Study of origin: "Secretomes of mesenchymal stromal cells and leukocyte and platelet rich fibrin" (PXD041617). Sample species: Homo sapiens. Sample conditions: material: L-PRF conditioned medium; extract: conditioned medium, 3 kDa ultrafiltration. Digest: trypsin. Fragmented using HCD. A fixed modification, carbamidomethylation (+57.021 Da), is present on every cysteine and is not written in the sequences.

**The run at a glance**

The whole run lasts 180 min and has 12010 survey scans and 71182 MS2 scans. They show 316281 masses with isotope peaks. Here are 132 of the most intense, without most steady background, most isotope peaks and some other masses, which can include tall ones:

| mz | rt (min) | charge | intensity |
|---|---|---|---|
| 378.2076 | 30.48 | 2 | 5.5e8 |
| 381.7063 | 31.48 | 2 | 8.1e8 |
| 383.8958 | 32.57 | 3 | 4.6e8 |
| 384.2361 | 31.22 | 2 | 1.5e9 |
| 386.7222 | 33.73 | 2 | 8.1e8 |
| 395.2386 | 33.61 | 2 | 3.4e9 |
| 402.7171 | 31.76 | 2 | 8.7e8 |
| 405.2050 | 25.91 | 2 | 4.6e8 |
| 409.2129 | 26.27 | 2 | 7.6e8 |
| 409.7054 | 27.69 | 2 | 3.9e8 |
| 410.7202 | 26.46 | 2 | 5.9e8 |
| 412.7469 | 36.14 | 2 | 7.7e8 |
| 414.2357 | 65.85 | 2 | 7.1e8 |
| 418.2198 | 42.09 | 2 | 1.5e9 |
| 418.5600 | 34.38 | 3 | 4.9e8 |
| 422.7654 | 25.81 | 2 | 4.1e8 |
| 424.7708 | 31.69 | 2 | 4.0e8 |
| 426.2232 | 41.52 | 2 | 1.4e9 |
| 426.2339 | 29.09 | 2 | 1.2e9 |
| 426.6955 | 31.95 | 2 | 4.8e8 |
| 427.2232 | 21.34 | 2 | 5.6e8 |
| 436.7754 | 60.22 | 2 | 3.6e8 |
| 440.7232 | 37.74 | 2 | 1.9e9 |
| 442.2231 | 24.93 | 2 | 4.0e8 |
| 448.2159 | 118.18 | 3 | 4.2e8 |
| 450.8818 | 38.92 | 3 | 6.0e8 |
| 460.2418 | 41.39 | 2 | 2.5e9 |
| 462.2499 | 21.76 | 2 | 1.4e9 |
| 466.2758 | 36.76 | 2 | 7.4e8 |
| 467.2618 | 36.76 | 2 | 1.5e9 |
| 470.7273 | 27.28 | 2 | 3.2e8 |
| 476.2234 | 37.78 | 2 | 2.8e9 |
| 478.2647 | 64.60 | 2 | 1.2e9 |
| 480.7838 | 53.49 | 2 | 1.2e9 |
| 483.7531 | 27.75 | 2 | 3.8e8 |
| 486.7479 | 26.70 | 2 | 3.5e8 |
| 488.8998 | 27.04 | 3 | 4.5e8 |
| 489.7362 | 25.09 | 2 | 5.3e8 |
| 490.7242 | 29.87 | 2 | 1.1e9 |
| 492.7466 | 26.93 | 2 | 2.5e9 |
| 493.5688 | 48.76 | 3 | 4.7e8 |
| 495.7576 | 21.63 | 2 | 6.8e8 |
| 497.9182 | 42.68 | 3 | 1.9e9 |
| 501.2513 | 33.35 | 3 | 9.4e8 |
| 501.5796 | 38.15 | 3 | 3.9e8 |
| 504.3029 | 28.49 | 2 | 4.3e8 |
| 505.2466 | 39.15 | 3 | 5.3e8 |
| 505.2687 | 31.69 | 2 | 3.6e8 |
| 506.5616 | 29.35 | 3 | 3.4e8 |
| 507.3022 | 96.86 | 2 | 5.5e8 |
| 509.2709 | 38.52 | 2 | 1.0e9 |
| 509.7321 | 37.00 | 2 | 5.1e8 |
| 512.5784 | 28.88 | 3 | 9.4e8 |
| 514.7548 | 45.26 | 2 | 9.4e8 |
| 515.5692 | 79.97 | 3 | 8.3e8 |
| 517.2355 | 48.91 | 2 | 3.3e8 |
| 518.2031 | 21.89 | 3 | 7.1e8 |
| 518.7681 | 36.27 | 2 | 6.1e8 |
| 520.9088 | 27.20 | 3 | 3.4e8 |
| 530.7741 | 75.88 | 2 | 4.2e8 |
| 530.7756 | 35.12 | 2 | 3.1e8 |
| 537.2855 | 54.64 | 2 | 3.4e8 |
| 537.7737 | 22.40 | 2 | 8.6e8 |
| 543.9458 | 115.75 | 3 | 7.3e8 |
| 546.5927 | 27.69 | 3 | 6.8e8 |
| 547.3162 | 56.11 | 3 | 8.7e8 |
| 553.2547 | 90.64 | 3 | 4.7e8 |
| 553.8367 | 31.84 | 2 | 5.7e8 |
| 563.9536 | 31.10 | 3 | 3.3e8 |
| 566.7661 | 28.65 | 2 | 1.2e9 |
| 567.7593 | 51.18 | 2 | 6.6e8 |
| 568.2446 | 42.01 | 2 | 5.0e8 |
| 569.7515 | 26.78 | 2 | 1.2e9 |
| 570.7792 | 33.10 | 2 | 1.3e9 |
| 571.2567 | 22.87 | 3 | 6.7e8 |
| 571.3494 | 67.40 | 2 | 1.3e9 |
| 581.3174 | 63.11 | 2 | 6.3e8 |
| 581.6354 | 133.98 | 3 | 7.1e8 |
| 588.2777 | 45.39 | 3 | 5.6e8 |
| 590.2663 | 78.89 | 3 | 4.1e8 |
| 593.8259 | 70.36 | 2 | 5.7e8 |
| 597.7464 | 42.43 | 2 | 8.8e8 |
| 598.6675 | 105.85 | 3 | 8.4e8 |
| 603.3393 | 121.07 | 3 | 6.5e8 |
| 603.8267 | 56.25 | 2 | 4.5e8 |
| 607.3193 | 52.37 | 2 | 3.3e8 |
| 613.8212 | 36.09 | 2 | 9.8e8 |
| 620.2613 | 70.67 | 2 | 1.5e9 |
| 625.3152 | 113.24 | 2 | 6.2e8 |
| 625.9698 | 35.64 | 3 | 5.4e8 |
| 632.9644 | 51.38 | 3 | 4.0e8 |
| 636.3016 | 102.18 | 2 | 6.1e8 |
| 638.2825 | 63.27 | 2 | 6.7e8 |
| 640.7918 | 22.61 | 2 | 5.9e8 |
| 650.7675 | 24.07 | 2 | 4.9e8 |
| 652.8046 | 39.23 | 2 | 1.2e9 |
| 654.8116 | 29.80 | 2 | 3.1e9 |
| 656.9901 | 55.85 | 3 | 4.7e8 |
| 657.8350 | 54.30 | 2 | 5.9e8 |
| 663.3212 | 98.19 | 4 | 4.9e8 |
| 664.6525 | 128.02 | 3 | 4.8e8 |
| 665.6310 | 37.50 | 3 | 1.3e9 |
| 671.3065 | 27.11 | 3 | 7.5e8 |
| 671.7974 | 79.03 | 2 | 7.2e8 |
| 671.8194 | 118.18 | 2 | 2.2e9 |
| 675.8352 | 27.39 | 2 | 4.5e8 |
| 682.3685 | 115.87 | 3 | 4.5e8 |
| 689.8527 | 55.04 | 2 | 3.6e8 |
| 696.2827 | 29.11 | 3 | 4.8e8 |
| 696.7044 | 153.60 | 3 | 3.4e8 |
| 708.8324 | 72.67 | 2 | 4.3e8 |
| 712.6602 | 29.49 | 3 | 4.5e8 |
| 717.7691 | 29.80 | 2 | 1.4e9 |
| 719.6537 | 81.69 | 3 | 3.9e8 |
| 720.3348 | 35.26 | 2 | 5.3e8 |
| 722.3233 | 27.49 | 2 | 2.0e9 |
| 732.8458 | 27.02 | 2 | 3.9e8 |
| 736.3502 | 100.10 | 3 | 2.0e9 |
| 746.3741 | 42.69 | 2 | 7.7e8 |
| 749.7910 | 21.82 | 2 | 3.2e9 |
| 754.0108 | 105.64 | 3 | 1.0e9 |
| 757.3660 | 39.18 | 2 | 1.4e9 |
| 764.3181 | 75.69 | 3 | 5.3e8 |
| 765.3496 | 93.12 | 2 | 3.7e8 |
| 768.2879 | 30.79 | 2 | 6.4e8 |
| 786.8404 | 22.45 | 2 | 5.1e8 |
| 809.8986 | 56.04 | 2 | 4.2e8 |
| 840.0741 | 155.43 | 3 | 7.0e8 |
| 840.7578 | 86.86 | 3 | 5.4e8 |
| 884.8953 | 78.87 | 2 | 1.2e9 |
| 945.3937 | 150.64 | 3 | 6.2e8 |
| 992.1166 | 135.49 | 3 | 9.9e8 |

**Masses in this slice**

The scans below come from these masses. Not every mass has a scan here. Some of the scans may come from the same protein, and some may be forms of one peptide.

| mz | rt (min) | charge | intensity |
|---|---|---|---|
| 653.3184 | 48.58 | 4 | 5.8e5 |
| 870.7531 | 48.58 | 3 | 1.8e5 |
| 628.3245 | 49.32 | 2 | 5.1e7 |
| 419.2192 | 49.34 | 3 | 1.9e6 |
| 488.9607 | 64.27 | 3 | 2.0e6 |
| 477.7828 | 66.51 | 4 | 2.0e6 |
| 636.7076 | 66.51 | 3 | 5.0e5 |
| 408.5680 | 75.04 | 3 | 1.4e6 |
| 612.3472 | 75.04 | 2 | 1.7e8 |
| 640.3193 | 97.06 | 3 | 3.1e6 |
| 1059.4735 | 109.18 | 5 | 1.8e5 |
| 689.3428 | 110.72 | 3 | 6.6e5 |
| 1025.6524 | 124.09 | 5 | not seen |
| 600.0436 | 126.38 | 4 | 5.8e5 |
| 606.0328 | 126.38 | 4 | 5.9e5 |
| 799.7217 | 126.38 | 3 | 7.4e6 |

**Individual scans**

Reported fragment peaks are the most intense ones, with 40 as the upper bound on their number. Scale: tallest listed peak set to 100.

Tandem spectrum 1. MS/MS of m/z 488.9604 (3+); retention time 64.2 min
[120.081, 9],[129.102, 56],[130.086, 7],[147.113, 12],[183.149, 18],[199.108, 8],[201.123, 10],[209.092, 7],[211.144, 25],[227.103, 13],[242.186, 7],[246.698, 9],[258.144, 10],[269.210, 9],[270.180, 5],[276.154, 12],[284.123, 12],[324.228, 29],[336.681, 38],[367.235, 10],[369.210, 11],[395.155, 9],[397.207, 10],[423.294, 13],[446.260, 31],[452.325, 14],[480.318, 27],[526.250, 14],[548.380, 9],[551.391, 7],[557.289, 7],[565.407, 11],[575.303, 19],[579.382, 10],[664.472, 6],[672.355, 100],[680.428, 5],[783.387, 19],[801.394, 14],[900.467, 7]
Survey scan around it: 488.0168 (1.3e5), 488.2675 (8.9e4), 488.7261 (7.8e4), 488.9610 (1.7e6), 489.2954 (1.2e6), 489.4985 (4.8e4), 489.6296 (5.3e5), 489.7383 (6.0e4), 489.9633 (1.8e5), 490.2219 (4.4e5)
Rank 1: IKPLLVEPEGLEK (confidence 99%)
Interpreted peaks: 672.36 -> y6; 129.10 -> y1-18; 336.68 -> y6(2+); 446.26 -> y4; 324.23 -> b6-17(2+); 211.14 -> int PL; 783.39 -> y7-18; 575.30 -> y5; 183.15 -> int PL-28; 452.33 -> b4; 801.39 -> y7; 526.25 -> int PEGLE; 227.10 -> int EP; 423.29 -> int PLLV; 276.15 -> y2; 147.11 -> y1; 284.12 -> int PEG; 565.41 -> b5; 397.21 -> int PEGL; 258.14 -> y2-18; 548.38 -> b5-17; 199.11 -> int EP-28; 557.29 -> y5-18; 900.47 -> y8; 209.09 -> int EP-18; 242.19 -> b2; 130.09 -> y1-17; 664.47 -> b6

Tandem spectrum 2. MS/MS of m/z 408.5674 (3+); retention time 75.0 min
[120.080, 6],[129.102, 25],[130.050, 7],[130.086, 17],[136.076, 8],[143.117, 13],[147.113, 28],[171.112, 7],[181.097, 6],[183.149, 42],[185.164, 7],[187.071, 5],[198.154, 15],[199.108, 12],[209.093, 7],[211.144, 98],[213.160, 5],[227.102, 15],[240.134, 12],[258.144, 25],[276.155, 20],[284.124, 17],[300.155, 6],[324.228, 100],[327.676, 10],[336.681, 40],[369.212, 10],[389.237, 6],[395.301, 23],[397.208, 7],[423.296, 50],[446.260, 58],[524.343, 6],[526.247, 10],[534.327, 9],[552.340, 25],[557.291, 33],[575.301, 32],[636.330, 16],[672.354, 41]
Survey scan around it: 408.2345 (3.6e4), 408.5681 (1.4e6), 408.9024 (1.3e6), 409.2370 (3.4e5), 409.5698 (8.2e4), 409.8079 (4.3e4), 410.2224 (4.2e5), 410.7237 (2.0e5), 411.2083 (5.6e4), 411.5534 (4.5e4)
Relative to scan 1, this peptide measures about 241.18 Da lighter. The peaks in common include scan 1's y1, y2, y4, y5, y6 and y6(2+). Shifted by that mass: that scan's b4 to 211.14 (b2 here), b5 to 324.23 (b3 here), b6 to 423.30 (b4 here).
Rank 1: PLLVEPEGLEK (confidence 99%)
Interpreted peaks: 324.23 -> b3; 211.14 -> b2; 446.26 -> y4; 423.30 -> b4; 183.15 -> a2; 672.35 -> y6; 336.68 -> y6(2+); 557.29 -> y5-18; 575.30 -> y5; 147.11 -> y1; 129.10 -> y1-18; 258.14 -> y2-18; 552.34 -> b5; 395.30 -> a4; 276.16 -> y2; 130.09 -> y1-17; 284.12 -> int PEG; 227.10 -> int EP; 143.12 -> int GL-28; 199.11 -> int EP-28; 327.68 -> y6-18(2+); 526.25 -> int PEGLE; 534.33 -> b5-18; 171.11 -> int GL; 397.21 -> int PEGL; 209.09 -> int EP-18; 185.16 -> int LV-28; 524.34 -> a5; 300.16 -> int EGL; 389.24 -> y3; 213.16 -> int LV; 187.07 -> int EG

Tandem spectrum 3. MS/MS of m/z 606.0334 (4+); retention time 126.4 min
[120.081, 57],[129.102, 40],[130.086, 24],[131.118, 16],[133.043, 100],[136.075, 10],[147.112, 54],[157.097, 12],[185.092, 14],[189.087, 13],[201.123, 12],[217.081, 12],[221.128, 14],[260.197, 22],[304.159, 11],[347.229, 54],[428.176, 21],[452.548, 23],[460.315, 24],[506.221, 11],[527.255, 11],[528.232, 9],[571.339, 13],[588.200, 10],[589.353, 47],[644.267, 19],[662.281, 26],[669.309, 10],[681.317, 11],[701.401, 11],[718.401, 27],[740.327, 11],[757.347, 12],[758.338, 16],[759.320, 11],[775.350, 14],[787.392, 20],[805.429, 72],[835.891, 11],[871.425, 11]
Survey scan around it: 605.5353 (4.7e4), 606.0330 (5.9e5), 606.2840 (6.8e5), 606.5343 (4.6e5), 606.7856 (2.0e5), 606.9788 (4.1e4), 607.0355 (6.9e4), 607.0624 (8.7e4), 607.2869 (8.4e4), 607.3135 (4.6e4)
Rank 1: ETTFNSLLCPSGGEVSEELSLK with an aluminium ion in place of three protons (+23.958 Da); the site is not settled (confidence 40%)
Interpreted peaks: 133.04 -> imm. C(cam); 805.43 -> y7; 120.08 -> imm. F; 147.11 -> y1; 347.23 -> y3; 589.35 -> y5; 129.10 -> y1-18; 718.40 -> y6; 662.28 -> b6-18; 130.09 -> y1-17; 460.32 -> y4; 260.20 -> y2; 758.34 -> y14(2+); 775.35 -> b7-18; 185.09 -> int PS; 189.09 -> int SE-28; 571.34 -> y5-18; 157.10 -> int PS-28; 201.12 -> int SL; 217.08 -> int SE; 871.43 -> y16(2+); 669.31 -> y13-18(2+)

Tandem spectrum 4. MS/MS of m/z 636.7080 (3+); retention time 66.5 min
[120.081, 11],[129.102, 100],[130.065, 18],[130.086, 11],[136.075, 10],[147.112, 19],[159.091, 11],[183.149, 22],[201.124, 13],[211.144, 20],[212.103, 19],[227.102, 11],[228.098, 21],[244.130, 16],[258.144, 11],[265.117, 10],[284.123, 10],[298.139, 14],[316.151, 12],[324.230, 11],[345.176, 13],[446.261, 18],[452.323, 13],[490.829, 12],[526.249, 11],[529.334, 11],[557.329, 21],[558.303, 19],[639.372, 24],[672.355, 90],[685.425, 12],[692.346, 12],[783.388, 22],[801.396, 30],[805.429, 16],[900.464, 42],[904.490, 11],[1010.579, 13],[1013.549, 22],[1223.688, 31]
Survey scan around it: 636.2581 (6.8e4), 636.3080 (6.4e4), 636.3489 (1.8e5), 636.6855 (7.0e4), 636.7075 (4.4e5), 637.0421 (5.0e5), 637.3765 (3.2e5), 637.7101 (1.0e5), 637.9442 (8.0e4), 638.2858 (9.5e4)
Against scan 1, the neutral mass is about 443.24 Da heavier. Recurring here: that scan's y1, y4, y6, y7 and y8. Moved by the same mass: scan 1's b2 to 685.43 (b6 here).
Rank 1: KDTVIKPLLVEPEGLEK (confidence 99%)
Interpreted peaks: 129.10 -> y1-18; 672.36 -> y6; 900.46 -> y8; 1223.69 -> y11; 801.40 -> y7; 1013.55 -> y9; 783.39 -> y7-18; 183.15 -> int PL-28; 557.33 -> b5; 211.14 -> int PL; 147.11 -> y1; 446.26 -> y4; 244.13 -> b2; 298.14 -> int DTV-18; 452.32 -> int IKPL; 345.18 -> b3; 201.12 -> int TV; 685.43 -> b6; 316.15 -> int DTV; 324.23 -> int PLL; 529.33 -> a5; 130.09 -> y1-17; 526.25 -> int PEGLE; 227.10 -> b2-17; 258.14 -> y2-18; 284.12 -> int PEG

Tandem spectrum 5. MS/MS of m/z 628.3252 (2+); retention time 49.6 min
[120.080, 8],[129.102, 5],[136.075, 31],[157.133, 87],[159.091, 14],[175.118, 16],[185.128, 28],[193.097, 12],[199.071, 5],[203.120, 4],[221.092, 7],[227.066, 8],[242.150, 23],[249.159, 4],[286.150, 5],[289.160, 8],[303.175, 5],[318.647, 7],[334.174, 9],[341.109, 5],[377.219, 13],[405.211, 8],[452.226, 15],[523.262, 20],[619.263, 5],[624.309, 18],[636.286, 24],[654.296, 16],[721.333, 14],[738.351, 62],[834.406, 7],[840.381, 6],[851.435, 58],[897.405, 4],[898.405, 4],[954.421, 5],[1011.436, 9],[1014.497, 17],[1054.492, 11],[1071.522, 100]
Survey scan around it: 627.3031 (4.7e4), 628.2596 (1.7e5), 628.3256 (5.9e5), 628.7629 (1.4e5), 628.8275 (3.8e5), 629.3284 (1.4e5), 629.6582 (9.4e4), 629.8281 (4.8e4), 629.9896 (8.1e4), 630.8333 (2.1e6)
Rank 1: AIGYLNTGYQR (confidence 99%)
Interpreted peaks: 1071.52 -> y9; 157.13 -> a2; 738.35 -> y6; 851.44 -> y7; 136.08 -> imm. Y; 185.13 -> b2; 242.15 -> b3; 523.26 -> y4; 624.31 -> y5; 1014.50 -> y8; 175.12 -> y1; 377.22 -> a4; 193.10 -> int GY-28; 1054.49 -> y9-17; 334.17 -> int IGY; 405.21 -> b4; 834.41 -> y7-17; 221.09 -> int GY; 286.15 -> y2-17; 303.18 -> y2

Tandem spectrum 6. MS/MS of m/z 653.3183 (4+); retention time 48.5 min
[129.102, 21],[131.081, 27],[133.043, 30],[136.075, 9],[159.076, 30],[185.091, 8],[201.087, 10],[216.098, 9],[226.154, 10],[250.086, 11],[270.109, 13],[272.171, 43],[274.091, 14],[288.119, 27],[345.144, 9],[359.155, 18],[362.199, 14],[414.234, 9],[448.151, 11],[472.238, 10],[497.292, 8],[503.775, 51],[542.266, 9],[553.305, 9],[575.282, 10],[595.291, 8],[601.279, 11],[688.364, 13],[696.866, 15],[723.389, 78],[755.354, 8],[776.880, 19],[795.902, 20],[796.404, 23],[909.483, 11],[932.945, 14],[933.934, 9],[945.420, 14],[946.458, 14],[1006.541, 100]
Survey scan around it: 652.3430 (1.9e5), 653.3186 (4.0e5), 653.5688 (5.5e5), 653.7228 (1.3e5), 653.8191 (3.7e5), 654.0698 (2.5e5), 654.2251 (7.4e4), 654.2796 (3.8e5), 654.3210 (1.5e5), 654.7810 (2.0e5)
Rank 1: SAEALESQELCGTEVPSVPEHGRK (confidence 99%)
Interpreted peaks: 1006.54 -> y9; 723.39 -> y6; 503.78 -> y9(2+); 133.04 -> imm. C(cam); 159.08 -> b2; 131.08 -> a2; 288.12 -> b3; 129.10 -> y1-18; 776.88 -> y14(2+); 359.16 -> b4; 696.87 -> y13(2+); 945.42 -> b9; 362.20 -> y6(2+); 270.11 -> b3-18; 601.28 -> b6; 909.48 -> y8; 448.15 -> int CGTE; 201.09 -> int AE; 472.24 -> b5; 216.10 -> int SQ; 553.31 -> y10(2+); 185.09 -> int PS; 497.29 -> y4

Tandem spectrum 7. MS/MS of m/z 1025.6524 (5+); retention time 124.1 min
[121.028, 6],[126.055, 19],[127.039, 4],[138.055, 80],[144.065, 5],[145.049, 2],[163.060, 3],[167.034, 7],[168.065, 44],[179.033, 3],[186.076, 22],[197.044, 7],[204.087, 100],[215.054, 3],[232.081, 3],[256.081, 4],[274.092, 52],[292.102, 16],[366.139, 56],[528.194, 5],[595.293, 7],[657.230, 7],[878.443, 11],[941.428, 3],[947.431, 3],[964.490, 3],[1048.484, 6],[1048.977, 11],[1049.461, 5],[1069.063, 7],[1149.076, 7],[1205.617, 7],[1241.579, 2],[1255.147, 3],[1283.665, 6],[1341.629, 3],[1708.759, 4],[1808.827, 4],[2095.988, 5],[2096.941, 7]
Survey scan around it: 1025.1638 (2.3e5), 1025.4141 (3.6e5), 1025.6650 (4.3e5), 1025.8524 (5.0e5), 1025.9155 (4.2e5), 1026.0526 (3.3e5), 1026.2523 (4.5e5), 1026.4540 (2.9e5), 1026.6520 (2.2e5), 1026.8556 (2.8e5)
Rank 1: no reliable match

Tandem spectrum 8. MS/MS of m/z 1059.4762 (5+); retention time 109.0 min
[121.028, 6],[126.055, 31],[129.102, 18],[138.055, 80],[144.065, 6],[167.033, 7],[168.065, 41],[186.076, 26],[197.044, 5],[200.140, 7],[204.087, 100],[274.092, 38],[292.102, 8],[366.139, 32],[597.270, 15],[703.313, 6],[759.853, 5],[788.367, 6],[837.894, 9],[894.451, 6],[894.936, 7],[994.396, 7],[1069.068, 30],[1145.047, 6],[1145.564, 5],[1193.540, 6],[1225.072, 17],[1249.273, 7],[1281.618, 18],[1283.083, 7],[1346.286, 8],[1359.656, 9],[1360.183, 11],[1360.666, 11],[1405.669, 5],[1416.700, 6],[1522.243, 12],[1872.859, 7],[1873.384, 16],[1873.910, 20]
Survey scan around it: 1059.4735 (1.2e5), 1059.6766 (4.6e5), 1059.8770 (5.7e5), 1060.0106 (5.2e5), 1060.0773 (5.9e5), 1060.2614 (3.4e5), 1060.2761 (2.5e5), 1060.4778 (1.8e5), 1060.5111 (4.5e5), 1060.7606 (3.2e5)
Rank 1: not identified

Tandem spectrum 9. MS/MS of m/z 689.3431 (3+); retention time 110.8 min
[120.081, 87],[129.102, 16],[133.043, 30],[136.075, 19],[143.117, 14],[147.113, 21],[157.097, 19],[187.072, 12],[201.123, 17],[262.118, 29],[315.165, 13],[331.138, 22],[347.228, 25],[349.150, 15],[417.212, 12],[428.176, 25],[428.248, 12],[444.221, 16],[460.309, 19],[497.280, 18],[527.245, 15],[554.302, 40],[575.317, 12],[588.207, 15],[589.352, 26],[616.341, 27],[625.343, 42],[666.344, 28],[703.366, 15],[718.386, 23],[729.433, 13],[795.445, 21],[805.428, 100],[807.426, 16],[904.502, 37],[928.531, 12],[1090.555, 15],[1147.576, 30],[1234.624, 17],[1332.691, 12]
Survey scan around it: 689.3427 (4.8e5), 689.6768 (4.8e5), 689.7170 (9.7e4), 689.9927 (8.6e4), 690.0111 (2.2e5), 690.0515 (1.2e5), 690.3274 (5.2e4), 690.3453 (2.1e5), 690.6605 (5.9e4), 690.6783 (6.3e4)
Rank 1: FNSLLCPSGGEVSEELSLK (confidence 99%)
Interpreted peaks: 805.43 -> y7; 120.08 -> imm. F; 904.50 -> y8; 1147.58 -> y11; 133.04 -> imm. C(cam); 262.12 -> b2; 666.34 -> y13(2+); 589.35 -> y5; 428.18 -> int PSGGE; 347.23 -> y3; 718.39 -> y6; 331.14 -> b3-18; 147.11 -> y1; 460.31 -> y4; 1234.62 -> y12; 201.12 -> int SL; 129.10 -> y1-18; 444.22 -> b4-18; 349.15 -> b3; 527.25 -> int PSGGEV; 1090.56 -> y10; 315.17 -> int NSL; 187.07 -> int GE; 428.25 -> int NSLL; 575.32 -> b5

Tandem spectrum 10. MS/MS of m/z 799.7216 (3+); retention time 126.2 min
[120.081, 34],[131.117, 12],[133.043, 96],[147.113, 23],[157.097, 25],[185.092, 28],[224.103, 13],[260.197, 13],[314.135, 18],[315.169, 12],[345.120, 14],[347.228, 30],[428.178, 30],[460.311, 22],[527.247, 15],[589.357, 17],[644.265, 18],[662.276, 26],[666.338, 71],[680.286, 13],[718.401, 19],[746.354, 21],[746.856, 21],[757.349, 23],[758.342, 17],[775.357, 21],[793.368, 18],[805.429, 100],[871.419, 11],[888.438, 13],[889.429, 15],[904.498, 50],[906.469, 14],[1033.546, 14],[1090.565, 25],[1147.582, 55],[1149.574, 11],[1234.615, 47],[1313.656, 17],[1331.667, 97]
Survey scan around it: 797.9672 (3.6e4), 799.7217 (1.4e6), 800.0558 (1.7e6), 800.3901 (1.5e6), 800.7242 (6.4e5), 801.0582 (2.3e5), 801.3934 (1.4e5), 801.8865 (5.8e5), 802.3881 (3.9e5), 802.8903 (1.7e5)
Relative to scan 9, this peptide measures about 331.14 Da heavier. Shared peaks include that scan's y5, y6, y7, y8, y10, y11, y12 and y13(2+). Moved by the same mass: that scan's b3 to 680.29 (b6 here).
Rank 1: ETTFNSLLCPSGGEVSEELSLK (confidence 99%)
Interpreted peaks: 805.43 -> y7; 1331.67 -> y13; 133.04 -> imm. C(cam); 666.34 -> y13(2+); 1147.58 -> y11; 904.50 -> y8; 1234.62 -> y12; 120.08 -> imm. F; 428.18 -> int PSGGE; 347.23 -> y3; 185.09 -> int PS; 662.28 -> b6-18; 1090.57 -> y10; 157.10 -> int PS-28; 147.11 -> y1; 460.31 -> y4; 775.36 -> b7-18; 746.86 -> y14(2+)+i; 746.35 -> y14(2+); 718.40 -> y6; 314.14 -> b3-18; 793.37 -> b7; 589.36 -> y5; 1313.66 -> y13-18; 527.25 -> int PSGGEV; 889.43 -> b8-17; 1033.55 -> y9; 345.12 -> int CPS; 680.29 -> b6; 888.44 -> b8-18; 260.20 -> y2

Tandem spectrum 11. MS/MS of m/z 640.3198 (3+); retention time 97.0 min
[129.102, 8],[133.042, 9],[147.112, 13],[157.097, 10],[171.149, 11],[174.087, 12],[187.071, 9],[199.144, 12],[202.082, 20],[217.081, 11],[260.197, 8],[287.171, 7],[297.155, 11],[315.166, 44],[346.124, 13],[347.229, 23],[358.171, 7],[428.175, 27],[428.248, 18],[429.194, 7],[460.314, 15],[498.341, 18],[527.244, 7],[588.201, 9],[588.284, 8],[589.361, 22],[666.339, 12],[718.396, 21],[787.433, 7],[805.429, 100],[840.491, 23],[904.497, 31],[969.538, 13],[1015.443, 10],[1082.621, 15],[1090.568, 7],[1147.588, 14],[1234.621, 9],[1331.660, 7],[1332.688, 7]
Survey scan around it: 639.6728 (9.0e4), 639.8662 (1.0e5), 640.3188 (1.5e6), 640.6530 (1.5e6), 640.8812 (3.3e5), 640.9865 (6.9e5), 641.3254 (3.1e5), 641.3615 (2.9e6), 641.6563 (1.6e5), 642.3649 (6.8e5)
Against scan 9, the neutral mass is about 147.07 Da lighter. The peaks in common include scan 9's y5, y6, y7, y8, y10, y11, y12 and y13(2+). Shifted by that mass: scan 9's b3 to 202.08 (b2 here), b5 to 428.25 (b4 here).
Rank 1: NSLLCPSGGEVSEELSLK (confidence 99%)
Interpreted peaks: 805.43 -> y7; 315.17 -> b3; 904.50 -> y8; 428.18 -> int PSGGE; 347.23 -> y3; 589.36 -> y5; 718.40 -> y6; 202.08 -> b2; 428.25 -> b4; 460.31 -> y4; 1147.59 -> y11; 147.11 -> y1; 346.12 -> int SEE; 666.34 -> y13(2+); 174.09 -> a2; 217.08 -> int SE; 297.16 -> b3-18; 1015.44 -> b10; 1234.62 -> y12; 133.04 -> imm. C(cam); 187.07 -> int GE; 260.20 -> y2; 588.28 -> b5; 129.10 -> y1-18; 1331.66 -> y13; 1090.57 -> y10; 527.24 -> int PSGGEV; 287.17 -> a3; 787.43 -> y7-18

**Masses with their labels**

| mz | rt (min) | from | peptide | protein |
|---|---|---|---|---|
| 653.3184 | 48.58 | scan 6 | SAEALESQELCGTEVPSVPEHGRK | A2M |
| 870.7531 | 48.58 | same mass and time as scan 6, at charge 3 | SAEALESQELCGTEVPSVPEHGRK | A2M |
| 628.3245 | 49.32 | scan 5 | AIGYLNTGYQR | A2M |
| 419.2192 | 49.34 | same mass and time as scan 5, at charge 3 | AIGYLNTGYQR | A2M |
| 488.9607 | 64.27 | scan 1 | IKPLLVEPEGLEK | A2M |
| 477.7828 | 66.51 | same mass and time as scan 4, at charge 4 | KDTVIKPLLVEPEGLEK | A2M |
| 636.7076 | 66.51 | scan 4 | KDTVIKPLLVEPEGLEK | A2M |
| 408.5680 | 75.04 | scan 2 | PLLVEPEGLEK | A2M |
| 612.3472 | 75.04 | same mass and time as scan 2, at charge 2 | PLLVEPEGLEK | A2M |
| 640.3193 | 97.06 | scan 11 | NSLLCPSGGEVSEELSLK | A2M |
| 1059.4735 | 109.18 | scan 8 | not assigned | - |
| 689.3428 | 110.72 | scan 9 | FNSLLCPSGGEVSEELSLK | A2M |
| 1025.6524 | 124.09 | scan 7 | not assigned | - |
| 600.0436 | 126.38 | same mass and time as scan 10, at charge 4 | ETTFNSLLCPSGGEVSEELSLK | A2M |
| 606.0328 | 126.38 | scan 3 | ETTFNSLLCPSGGEVSEELSLK with an aluminium ion in place of three protons (+23.958 Da); the site is not settled (only a guess) | A2M, if the peptide is right |
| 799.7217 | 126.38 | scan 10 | ETTFNSLLCPSGGEVSEELSLK | A2M |

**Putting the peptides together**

- Scans 1, 2, 4, 5, 6, 9, 10 and 11: 8 peptides of Alpha-2-macroglobulin (A2M, P01023). These scans cover residues 873-934 and 1004-1014 of its 1474 residues. Scan 3 may belong here too.